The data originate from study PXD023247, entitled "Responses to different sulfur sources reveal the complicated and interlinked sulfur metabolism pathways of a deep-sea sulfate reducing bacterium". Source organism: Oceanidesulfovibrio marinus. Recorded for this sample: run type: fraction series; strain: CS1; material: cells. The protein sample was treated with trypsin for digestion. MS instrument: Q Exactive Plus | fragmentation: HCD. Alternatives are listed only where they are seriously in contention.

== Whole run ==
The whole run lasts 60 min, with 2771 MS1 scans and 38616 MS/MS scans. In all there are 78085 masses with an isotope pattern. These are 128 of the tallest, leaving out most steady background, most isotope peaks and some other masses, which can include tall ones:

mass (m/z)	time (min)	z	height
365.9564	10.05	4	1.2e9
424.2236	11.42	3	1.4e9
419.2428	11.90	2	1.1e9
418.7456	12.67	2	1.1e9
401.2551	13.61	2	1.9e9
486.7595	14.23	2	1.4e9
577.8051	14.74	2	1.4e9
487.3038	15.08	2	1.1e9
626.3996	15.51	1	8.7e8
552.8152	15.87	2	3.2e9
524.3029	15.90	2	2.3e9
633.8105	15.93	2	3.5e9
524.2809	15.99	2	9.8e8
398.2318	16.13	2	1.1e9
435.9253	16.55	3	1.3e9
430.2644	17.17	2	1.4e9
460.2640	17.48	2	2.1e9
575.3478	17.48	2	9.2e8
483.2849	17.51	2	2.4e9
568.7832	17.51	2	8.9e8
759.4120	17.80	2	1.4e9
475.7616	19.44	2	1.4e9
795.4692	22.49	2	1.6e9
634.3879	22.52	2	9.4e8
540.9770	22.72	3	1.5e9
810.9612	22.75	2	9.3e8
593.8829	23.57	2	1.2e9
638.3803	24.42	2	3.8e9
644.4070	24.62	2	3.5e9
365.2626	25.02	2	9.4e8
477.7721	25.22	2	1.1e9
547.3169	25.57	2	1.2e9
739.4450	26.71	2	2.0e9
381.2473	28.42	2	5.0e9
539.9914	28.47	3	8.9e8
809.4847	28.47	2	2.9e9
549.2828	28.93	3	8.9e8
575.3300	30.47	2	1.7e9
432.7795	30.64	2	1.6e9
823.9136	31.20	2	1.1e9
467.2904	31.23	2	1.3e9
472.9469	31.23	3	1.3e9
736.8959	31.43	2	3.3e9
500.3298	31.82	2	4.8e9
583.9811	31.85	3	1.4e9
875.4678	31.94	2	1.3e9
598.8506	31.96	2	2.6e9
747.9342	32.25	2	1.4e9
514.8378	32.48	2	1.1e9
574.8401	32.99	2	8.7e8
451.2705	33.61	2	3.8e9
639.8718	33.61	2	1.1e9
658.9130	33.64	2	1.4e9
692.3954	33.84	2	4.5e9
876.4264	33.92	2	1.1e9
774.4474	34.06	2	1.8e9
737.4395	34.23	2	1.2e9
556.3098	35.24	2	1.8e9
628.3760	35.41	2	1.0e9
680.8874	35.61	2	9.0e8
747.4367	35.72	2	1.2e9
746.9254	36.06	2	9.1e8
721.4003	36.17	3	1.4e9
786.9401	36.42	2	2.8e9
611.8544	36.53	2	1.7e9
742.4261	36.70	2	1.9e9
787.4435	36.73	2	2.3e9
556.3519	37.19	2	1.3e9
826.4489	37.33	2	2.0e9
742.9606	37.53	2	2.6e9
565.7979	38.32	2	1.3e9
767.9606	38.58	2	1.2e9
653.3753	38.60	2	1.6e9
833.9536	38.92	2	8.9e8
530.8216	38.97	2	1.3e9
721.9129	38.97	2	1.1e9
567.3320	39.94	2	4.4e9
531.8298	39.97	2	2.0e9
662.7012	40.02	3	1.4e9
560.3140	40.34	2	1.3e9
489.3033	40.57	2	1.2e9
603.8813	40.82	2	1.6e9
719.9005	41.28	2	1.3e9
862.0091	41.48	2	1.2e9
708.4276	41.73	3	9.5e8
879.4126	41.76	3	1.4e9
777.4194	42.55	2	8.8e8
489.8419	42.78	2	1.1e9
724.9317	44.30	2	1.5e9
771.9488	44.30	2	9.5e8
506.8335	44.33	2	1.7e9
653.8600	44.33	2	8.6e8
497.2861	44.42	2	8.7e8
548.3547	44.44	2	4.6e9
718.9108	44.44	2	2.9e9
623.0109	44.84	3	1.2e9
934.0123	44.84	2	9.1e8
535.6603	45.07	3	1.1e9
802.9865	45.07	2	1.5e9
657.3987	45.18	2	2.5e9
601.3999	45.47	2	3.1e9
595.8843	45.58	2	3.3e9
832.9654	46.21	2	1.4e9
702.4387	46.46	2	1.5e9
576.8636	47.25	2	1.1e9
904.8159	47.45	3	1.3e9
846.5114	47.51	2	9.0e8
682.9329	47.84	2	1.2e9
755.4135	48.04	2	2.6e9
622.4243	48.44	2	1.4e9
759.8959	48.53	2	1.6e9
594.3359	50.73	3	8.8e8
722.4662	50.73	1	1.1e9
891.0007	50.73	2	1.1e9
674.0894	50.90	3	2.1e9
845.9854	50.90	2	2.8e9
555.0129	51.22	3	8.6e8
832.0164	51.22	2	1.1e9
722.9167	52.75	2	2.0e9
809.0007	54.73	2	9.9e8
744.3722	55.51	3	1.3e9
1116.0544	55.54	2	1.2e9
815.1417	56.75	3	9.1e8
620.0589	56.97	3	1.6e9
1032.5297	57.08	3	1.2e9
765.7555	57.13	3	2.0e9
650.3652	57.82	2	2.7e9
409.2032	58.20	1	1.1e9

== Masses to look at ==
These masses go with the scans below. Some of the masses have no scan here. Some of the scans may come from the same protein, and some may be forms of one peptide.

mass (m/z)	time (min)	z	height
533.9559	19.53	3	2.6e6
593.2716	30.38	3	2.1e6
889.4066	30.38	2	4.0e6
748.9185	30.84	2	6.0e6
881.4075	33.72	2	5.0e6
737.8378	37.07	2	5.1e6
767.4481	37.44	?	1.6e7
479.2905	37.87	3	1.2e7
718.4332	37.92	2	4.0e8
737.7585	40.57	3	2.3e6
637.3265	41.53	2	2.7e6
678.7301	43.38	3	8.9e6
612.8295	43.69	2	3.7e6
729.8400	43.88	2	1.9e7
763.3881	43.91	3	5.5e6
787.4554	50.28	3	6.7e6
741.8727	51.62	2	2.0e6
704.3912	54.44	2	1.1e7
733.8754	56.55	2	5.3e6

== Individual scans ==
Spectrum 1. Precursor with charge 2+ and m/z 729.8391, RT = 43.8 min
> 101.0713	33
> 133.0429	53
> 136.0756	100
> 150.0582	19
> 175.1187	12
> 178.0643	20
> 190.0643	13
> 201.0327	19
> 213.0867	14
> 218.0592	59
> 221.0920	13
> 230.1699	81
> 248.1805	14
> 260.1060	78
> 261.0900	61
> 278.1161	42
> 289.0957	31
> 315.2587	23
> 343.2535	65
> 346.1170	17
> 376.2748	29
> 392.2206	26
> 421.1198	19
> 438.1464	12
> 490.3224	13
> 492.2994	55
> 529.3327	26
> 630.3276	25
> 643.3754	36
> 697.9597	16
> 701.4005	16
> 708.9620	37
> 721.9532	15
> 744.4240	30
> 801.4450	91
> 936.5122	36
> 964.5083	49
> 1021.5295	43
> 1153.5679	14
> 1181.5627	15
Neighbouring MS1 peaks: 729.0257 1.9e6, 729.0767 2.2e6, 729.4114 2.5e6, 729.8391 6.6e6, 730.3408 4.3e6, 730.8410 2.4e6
Labelled peaks: 150.0582 y1, 278.1161 y2, 438.1464 y3, 343.2535 b1, 529.3327 b2, 643.3754 b3, 744.4240 b4, 801.4450 b5, 964.5083 b6, 1021.5295 b7, 1181.5627 b8, 260.1060 y2-H2O, 261.0900 y2-NH3, 421.1198 y3-NH3, 315.2587 a1, 936.5122 a6, 1153.5679 a8, 190.0643 GC(cam)-CO internal, 218.0592 GC(cam) internal, 221.0920 GY internal, 289.0957 C(cam)Q internal, 346.1170 GC(cam)Q internal, 101.0713 imm Q, 133.0429 imm C(cam), 136.0756 imm Y, 230.1699 tag ion
Match: (tmt)-LWNTGYGC(cam)QM
Confidence: high, 99%

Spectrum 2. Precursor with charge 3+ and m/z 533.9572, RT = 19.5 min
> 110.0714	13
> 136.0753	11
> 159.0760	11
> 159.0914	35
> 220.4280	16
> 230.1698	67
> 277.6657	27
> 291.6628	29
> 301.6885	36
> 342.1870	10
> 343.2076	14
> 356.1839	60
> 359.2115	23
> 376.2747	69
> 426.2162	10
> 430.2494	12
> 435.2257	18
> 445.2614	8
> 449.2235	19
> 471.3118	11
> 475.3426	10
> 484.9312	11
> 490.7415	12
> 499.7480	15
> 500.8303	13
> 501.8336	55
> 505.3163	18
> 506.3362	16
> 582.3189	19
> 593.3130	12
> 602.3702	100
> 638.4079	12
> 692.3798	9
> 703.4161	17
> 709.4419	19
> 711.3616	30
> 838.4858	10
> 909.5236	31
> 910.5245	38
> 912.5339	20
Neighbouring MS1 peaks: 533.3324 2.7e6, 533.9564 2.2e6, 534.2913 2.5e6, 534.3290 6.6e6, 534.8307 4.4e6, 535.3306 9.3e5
Labelled peaks: 376.2747 y1, 505.3163 y2, 602.3702 y3, 301.6885 y3(2+), 703.4161 y4, 445.2614 b2, 582.3189 b3, 291.6628 b3(2+), 711.3616 b4, 356.1839 b4(2+), 449.2235 b5(2+), 499.7480 b6(2+), 343.2076 y4-H2O(2+), 490.7415 b6-H2O(2+), 110.0714 imm H, 159.0914 imm W, 230.1698 tag ion
Match: (tmt)-NTHEWTPEK(tmt)
Confidence: high, 99%

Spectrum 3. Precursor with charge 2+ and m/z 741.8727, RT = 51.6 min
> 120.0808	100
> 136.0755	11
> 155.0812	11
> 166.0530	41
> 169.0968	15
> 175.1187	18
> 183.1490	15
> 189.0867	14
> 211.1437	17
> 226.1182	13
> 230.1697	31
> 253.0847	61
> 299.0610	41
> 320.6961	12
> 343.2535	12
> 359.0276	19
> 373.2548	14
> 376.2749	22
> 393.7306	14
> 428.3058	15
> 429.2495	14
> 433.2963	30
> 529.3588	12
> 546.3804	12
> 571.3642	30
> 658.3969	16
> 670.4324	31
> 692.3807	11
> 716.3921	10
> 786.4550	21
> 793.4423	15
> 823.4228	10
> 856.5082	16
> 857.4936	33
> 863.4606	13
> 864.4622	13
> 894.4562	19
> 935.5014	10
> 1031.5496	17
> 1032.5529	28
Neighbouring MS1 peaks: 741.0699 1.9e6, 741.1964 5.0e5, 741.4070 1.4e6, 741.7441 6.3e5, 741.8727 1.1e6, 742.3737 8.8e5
Labelled peaks: 166.0530 y1, 253.0847 y2, 343.2535 b1, 571.3642 b3, 670.4324 b4, 856.5082 b5, 189.0867 y2-CH4SO, 230.1697 tag ion
Match: (tmt)-LLDVWSTGESM(ox)
Confidence: high, 99%

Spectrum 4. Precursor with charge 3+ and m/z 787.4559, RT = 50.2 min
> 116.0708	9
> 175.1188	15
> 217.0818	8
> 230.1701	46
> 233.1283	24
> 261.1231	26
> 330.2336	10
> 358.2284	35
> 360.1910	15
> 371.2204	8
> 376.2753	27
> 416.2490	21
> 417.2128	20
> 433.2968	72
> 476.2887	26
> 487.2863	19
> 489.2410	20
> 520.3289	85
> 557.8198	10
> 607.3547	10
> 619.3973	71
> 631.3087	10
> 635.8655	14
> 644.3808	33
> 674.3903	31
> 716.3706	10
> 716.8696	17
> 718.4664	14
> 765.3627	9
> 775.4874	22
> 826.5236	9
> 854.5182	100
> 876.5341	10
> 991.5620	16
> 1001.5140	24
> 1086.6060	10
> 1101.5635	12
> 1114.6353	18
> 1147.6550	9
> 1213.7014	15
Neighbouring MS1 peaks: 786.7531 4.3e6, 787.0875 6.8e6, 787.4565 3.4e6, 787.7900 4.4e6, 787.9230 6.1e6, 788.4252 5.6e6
Labelled peaks: 376.2753 y1, 433.2968 y2, 520.3289 y3, 619.3973 y4, 718.4664 y5, 775.4874 y6, 876.5341 y7, 991.5620 y8, 1147.6550 y10, 644.3808 b4, 854.5182 b6, 1114.6353 b8, 1213.7014 b9, 826.5236 a6, 217.0818 DT internal, 233.1283 PY-CO internal, 261.1231 PY internal, 360.1910 PYV internal, 417.2128 PYVG internal, 631.3087 PYVGVD internal, 230.1701 tag ion
Match: (tmt)-ALTEPLPYVGVDTGVVSGK(tmt)
Confidence: high, 99%

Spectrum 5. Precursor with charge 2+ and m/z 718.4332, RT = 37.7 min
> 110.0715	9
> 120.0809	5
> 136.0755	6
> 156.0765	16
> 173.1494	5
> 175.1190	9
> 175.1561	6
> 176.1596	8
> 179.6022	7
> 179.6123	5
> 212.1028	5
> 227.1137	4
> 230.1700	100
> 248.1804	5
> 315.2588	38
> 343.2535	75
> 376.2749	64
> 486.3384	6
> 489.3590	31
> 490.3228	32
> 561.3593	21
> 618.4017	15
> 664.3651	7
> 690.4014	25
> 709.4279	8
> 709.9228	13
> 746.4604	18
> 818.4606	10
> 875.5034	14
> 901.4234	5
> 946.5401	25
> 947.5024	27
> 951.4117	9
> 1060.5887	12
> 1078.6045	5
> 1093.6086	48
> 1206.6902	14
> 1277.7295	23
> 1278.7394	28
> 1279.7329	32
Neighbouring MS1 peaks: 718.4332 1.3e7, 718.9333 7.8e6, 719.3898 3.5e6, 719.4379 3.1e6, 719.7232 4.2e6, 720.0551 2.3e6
Labelled peaks: 376.2749 y1, 489.3590 y2, 618.4017 y3, 746.4604 y4, 875.5034 y5, 946.5401 y6, 1093.6086 y7, 343.2535 b1, 490.3228 b2, 561.3593 b3, 690.4014 b4, 818.4606 b5, 947.5024 b6, 1060.5887 b7, 315.2588 a1, 709.4279 parent-H2O(2+), 709.9228 parent-NH3(2+), 120.0809 imm F, 230.1700 tag ion
Match: (tmt)-IFAEQEIK(tmt)
Confidence: high, 99%

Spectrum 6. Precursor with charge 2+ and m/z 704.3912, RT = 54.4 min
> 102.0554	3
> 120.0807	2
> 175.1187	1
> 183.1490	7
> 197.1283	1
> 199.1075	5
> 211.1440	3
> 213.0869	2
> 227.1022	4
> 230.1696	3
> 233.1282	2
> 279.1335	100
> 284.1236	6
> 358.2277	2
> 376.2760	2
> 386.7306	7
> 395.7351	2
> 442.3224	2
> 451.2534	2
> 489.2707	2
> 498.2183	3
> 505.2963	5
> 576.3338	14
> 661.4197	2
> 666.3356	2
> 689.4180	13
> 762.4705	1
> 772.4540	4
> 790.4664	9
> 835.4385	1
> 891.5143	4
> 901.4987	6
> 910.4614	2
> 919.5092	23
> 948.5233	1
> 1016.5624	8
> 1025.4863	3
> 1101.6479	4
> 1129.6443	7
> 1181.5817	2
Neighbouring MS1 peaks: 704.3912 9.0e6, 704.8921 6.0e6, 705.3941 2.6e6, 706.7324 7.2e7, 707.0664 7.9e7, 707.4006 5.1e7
Labelled peaks: 279.1335 y2, 489.2707 y4, 358.2277 b2, 505.2963 b3, 576.3338 b4, 689.4180 b5, 790.4664 b6, 919.5092 b7, 1016.5624 b8, 1129.6443 b9, 772.4540 b6-H2O, 901.4987 b7-H2O, 661.4197 a5, 762.4705 a6, 891.5143 a7, 1101.6479 a9, 183.1490 PL-CO internal, 199.1075 EP-CO internal, 211.1440 PL internal, 227.1022 EP internal, 102.0554 imm E, 120.0807 imm F, 230.1696 tag ion
Match: (tmt)-GAFALTEPLPY
Confidence: high, 99%

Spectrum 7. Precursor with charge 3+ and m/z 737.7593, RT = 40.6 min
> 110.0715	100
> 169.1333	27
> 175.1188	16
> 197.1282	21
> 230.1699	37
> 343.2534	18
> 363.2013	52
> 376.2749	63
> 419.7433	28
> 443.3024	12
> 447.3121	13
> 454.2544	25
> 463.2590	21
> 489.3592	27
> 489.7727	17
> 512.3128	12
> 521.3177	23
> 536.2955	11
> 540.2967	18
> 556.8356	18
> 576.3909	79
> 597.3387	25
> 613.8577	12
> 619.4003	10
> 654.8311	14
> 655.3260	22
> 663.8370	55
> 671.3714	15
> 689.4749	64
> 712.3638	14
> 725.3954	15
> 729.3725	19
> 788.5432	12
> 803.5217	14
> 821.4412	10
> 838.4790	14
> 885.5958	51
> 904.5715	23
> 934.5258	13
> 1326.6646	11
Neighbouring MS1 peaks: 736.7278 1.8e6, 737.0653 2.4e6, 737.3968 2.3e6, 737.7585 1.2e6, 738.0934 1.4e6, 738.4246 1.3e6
Labelled peaks: 376.2749 y1, 489.3592 y2, 576.3909 y3, 689.4749 y4, 788.5432 y5, 885.5958 y6, 443.3024 y6(2+), 597.3387 b3, 725.3954 b4, 363.2013 b4(2+), 838.4790 b5, 419.7433 b5(2+), 463.2590 b6(2+), 1326.6646 b10, 663.8370 b10(2+), 712.3638 b11(2+), 454.2544 b6-H2O(2+), 489.7727 b7-H2O(2+), 540.2967 b8-H2O(2+), 654.8311 b10-H2O(2+), 655.3260 b10-NH3(2+), 169.1333 PV-CO internal, 197.1282 PV internal, 110.0715 imm H, 230.1699 tag ion
Match: (tmt)-MVHQLSATNDPVLSLK(tmt)
Confidence: high, 99%

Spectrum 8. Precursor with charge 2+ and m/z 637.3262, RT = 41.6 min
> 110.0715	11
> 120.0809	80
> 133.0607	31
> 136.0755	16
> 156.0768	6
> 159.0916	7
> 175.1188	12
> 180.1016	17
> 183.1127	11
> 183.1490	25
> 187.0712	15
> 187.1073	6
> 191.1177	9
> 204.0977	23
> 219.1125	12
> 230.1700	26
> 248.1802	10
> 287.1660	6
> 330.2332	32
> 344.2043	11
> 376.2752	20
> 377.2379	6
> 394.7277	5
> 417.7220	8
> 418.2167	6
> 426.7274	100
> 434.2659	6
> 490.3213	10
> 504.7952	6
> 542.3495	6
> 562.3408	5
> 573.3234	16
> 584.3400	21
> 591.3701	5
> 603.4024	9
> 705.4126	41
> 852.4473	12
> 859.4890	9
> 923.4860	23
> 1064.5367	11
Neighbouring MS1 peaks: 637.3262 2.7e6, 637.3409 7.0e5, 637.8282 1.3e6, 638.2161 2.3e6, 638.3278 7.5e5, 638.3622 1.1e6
Labelled peaks: 133.0607 y1, 204.0977 y2, 377.2379 b1, 490.3213 b2, 591.3701 b3, 705.4126 b4, 852.4473 b5, 923.4860 b6, 187.0712 y2-NH3, 859.4890 b6-CH4SO, 120.0809 imm F, 230.1700 tag ion
Match: (tmt)-FITNM(ox)AFAN
Confidence: high, 99%

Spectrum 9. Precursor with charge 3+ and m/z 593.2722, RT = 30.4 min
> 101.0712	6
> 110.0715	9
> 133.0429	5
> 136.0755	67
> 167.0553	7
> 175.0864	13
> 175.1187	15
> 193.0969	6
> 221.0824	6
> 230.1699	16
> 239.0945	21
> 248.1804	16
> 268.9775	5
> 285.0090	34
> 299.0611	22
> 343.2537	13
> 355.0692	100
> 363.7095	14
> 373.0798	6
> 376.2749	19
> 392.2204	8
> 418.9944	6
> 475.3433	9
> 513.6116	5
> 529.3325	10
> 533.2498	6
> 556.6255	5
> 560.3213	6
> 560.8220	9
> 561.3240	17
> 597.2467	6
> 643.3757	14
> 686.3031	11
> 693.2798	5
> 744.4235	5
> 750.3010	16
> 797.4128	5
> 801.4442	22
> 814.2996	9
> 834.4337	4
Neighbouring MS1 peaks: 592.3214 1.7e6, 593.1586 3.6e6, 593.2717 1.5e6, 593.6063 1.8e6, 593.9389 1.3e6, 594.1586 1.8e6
Relative to scan 1, this peptide measures about 319.13 Da heavier. Shared peaks include that scan's b1, b2, b3, b4 and b5. Moved by the same mass: that scan's y2 to 597.2467 (y4 here).
Labelled peaks: 175.1187 y1, 597.2467 y4, 814.2996 y6, 343.2537 b1, 529.3325 b2, 643.3757 b3, 744.4235 b4, 801.4442 b5, 533.2498 y4-CH4SO, 693.2798 y5-CH4SO, 750.3010 y6-CH4SO, 101.0712 imm Q, 133.0429 imm C(cam), 136.0755 imm Y, 230.1699 tag ion
Match: (tmt)-LWNTGYGC(cam)QM(ox)M(ox)R
Confidence: high, 99%

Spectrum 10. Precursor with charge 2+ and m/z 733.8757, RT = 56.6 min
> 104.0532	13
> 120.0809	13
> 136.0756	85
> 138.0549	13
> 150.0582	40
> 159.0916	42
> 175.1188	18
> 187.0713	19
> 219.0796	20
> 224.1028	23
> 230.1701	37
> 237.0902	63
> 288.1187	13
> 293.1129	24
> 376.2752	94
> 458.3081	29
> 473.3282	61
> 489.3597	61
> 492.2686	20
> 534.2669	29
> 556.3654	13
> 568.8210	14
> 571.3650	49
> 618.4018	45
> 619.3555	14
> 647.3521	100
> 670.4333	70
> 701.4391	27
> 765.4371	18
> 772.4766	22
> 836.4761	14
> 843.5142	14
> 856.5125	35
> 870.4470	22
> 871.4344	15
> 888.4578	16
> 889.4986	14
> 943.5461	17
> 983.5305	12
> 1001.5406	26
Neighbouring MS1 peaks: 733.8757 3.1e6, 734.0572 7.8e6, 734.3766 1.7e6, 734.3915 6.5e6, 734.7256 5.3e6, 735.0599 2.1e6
Relative to scan 3, this peptide measures about 15.99 Da lighter. Recurring here: scan 3's b3, b4 and b5. Shifted by that mass: that scan's y1 to 150.0582, y2 to 237.0902.
Labelled peaks: 150.0582 y1, 237.0902 y2, 571.3650 b3, 670.4333 b4, 856.5125 b5, 943.5461 b6, 219.0796 y2-H2O, 288.1187 TGE internal, 104.0532 imm M, 159.0916 imm W, 230.1701 tag ion
Match: (tmt)-LLDVWSTGESM
Confidence: high, 99%

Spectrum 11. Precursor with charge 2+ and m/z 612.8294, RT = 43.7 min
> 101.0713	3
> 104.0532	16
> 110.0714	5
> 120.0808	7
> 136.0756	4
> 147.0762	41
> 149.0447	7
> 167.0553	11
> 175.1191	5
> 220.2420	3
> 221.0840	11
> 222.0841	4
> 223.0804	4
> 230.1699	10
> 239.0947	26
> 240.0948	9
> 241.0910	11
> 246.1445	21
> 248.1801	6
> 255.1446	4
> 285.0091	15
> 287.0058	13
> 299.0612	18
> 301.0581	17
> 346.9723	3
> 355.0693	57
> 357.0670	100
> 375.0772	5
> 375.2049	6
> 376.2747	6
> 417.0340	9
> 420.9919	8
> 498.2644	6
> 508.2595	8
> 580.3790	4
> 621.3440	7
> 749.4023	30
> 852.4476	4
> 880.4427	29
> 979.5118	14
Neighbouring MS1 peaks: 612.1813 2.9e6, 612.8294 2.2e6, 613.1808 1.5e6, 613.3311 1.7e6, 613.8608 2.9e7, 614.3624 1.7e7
Labelled peaks: 147.0762 y1, 246.1445 y2, 508.2595 b2, 621.3440 b3, 749.4023 b4, 880.4427 b5, 979.5118 b6, 852.4476 a5, 101.0713 imm Q, 104.0532 imm M, 136.0756 imm Y, 230.1699 tag ion
Match: (tmt)-YDLQMVVQ
Confidence: high, 99%

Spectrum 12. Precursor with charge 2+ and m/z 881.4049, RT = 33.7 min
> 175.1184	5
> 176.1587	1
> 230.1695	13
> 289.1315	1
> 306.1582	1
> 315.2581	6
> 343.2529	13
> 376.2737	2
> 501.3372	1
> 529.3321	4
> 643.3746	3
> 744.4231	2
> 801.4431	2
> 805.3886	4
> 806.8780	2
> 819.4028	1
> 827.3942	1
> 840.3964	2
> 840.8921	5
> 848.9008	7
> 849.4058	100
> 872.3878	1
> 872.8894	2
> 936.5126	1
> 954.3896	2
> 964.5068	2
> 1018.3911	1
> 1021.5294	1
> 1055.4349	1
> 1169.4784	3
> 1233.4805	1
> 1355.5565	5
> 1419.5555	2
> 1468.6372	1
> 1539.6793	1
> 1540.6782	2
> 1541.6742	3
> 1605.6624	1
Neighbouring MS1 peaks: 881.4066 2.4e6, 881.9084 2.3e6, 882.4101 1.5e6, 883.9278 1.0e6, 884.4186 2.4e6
Compared with scan 9, this peptide measures about 16.00 Da lighter. The peaks in common include scan 9's b1, b2, b3, b4, b5 and y1.
Labelled peaks: 175.1184 y1, 306.1582 y2, 1018.3911 y8, 1233.4805 y10, 1419.5555 y11, 343.2529 b1, 529.3321 b2, 643.3746 b3, 744.4231 b4, 801.4431 b5, 964.5068 b6, 1021.5294 b7, 289.1315 y2-NH3, 954.3896 y8-CH4SO, 1055.4349 y9-CH4SO, 1169.4784 y10-CH4SO, 1355.5565 y11-CH4SO, 315.2581 a1, 501.3372 a2, 936.5126 a6, 849.4058 parent-CH4SO(2+), 872.8894 parent-NH3(2+), 230.1695 tag ion
Match: (tmt)-LWNTGYGC(cam)QM(ox)MR
Confidence: high, 98%

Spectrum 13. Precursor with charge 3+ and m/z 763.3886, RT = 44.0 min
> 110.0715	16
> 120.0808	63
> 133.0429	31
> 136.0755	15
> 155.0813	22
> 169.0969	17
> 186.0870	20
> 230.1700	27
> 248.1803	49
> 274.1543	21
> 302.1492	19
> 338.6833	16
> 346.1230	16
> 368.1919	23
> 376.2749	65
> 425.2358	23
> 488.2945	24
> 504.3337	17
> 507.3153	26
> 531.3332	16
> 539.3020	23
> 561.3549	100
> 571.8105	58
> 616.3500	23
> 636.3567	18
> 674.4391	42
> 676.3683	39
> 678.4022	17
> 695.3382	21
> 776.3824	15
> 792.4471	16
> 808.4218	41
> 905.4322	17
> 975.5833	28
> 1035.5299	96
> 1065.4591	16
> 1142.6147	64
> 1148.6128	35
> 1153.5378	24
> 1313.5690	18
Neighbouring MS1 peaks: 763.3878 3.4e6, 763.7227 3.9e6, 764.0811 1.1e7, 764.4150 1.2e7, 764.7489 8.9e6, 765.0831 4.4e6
Labelled peaks: 376.2749 y1, 504.3337 y2, 561.3549 y3, 674.4391 y4, 975.5833 y7, 488.2945 y7(2+), 695.3382 b5, 808.4218 b6, 1153.5378 b9, 1313.5690 b10, 302.1492 PGF internal, 346.1230 TED internal, 120.0808 imm F, 133.0429 imm C(cam), 136.0755 imm Y, 230.1700 tag ion
Match: (tmt)-MGGYGITEDC(cam)PGFLGQK(tmt)
Confidence: high, 99%

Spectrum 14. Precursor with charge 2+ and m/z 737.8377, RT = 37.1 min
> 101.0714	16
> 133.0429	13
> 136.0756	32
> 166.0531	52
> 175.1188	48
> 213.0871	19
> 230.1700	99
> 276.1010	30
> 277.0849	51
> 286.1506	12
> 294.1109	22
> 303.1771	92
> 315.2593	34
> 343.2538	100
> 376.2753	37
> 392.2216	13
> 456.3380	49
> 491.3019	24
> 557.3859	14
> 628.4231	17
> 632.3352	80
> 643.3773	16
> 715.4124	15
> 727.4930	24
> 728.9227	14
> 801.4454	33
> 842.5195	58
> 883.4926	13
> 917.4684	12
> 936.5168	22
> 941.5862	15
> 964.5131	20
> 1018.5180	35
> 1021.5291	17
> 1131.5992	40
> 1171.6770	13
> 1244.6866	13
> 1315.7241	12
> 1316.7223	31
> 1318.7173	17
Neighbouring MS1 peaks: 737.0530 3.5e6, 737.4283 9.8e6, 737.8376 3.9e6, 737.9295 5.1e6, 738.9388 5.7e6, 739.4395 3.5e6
Compared with scan 1, the neutral mass is about 16.00 Da heavier. Recurring here: scan 1's b1, b3, b5, b6 and b7. Shifted by that mass: scan 1's y1 to 166.0531, y2 to 294.1109.
Labelled peaks: 166.0531 y1, 294.1109 y2, 343.2538 b1, 643.3773 b3, 801.4454 b5, 964.5131 b6, 1021.5291 b7, 276.1010 y2-H2O, 277.0849 y2-NH3, 315.2593 a1, 936.5168 a6, 101.0714 imm Q, 133.0429 imm C(cam), 136.0756 imm Y, 230.1700 tag ion
Match: (tmt)-LWNTGYGC(cam)QM(ox)
Confidence: high, 99%

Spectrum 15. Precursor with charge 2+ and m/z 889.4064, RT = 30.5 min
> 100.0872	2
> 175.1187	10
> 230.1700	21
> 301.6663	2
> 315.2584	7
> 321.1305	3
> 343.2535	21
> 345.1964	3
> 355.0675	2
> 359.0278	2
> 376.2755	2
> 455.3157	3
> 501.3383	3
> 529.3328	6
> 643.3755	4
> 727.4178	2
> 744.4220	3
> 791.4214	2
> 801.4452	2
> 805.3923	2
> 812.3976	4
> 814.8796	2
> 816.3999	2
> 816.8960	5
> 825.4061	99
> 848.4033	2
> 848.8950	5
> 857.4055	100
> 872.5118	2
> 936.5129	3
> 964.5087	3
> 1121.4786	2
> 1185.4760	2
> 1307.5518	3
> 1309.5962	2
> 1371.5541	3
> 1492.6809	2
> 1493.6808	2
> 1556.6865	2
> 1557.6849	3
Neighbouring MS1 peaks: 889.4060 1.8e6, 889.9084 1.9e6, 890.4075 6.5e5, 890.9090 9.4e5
The same neutral mass as scan 9, in a different charge state and at about the same time. The peaks in common include that scan's b1, b2, b3, b4, b5 and y1.
Labelled peaks: 175.1187 y1, 343.2535 b1, 529.3328 b2, 643.3755 b3, 744.4220 b4, 801.4452 b5, 964.5087 b6, 1185.4760 y10-CH4SO, 1371.5541 y11-CH4SO, 315.2584 a1, 501.3383 a2, 936.5129 a6, 857.4055 parent-CH4SO(2+), 230.1700 tag ion
Match: (tmt)-LWNTGYGC(cam)QM(ox)M(ox)R
Confidence: high, 99%

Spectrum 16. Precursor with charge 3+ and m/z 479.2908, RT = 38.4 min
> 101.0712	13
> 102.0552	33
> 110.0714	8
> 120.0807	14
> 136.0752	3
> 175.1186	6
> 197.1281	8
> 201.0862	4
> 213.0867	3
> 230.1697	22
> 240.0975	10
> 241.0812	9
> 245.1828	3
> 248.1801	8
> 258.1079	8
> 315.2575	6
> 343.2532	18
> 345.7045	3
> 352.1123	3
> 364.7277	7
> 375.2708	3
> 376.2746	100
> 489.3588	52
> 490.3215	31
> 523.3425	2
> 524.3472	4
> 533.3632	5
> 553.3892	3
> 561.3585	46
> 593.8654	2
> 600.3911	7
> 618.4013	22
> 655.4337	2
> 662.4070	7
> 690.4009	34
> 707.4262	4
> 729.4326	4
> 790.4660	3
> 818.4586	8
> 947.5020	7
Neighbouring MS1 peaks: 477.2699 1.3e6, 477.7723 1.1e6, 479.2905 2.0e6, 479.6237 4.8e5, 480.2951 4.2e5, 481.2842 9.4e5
The same neutral mass as scan 5, at another charge. Shared peaks include scan 5's b2, b3, b4, b5, b6, y1, y2 and y3.
Labelled peaks: 376.2746 y1, 489.3588 y2, 245.1828 y2(2+), 618.4013 y3, 343.2532 b1, 490.3215 b2, 561.3585 b3, 690.4009 b4, 818.4586 b5, 947.5020 b6, 600.3911 y3-H2O, 729.4326 y4-NH3, 364.7277 y4-H2O(2+), 315.2575 a1, 533.3632 a3, 662.4070 a4, 790.4660 a5, 201.0862 AE internal, 240.0975 EQ-H2O internal, 258.1079 EQ internal, 101.0712 imm Q, 102.0552 imm E, 120.0807 imm F, 230.1697 tag ion
Match: (tmt)-IFAEQEIK(tmt)
Confidence: high, 99%

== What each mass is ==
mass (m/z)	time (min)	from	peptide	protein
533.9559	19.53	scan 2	(tmt)-NTHEWTPEK(tmt)	Acyl-CoA dehydrogenase (A0ABX6NEM8)
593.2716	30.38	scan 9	(tmt)-LWNTGYGC(cam)QM(ox)M(ox)R	Acyl-CoA dehydrogenase (A0ABX6NEM8)
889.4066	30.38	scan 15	(tmt)-LWNTGYGC(cam)QM(ox)M(ox)R	Acyl-CoA dehydrogenase (A0ABX6NEM8)
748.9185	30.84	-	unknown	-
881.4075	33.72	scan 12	(tmt)-LWNTGYGC(cam)QM(ox)MR	Acyl-CoA dehydrogenase (A0ABX6NEM8)
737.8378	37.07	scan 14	(tmt)-LWNTGYGC(cam)QM(ox)	Acyl-CoA dehydrogenase (A0ABX6NEM8)
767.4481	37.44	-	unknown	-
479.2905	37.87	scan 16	(tmt)-IFAEQEIK(tmt)	Acyl-CoA dehydrogenase (A0ABX6NEM8)
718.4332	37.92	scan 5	(tmt)-IFAEQEIK(tmt)	Acyl-CoA dehydrogenase (A0ABX6NEM8)
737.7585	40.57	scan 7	(tmt)-MVHQLSATNDPVLSLK(tmt)	Acyl-CoA dehydrogenase (A0ABX6NEM8)
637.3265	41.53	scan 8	(tmt)-FITNM(ox)AFAN	Acyl-CoA dehydrogenase (A0ABX6NEM8)
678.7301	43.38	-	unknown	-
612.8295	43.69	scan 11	(tmt)-YDLQMVVQ	Acyl-CoA dehydrogenase (A0ABX6NEM8)
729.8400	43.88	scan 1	(tmt)-LWNTGYGC(cam)QM	Acyl-CoA dehydrogenase (A0ABX6NEM8)
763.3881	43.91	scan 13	(tmt)-MGGYGITEDC(cam)PGFLGQK(tmt)	Acyl-CoA dehydrogenase (A0ABX6NEM8)
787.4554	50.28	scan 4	(tmt)-ALTEPLPYVGVDTGVVSGK(tmt)	Acyl-CoA dehydrogenase (A0ABX6NEM8)
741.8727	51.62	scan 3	(tmt)-LLDVWSTGESM(ox)	Acyl-CoA dehydrogenase (A0ABX6NEM8)
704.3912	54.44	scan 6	(tmt)-GAFALTEPLPY	Acyl-CoA dehydrogenase (A0ABX6NEM8)
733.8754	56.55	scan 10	(tmt)-LLDVWSTGESM	Acyl-CoA dehydrogenase (A0ABX6NEM8)

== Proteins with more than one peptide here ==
- Scans 1, 2, 3, 4, 5, 6, 7, 8, 9, 10, 11, 12, 13, 14, 15 and 16: 11 peptides of Acyl-CoA dehydrogenase (E8L03_08910, A0ABX6NEM8). These scans cover residues 23-30, 50-58, 149-170, 192-200, 238-253, 340-350, 374-381, 443-454 and 460-476 of its 700 residues.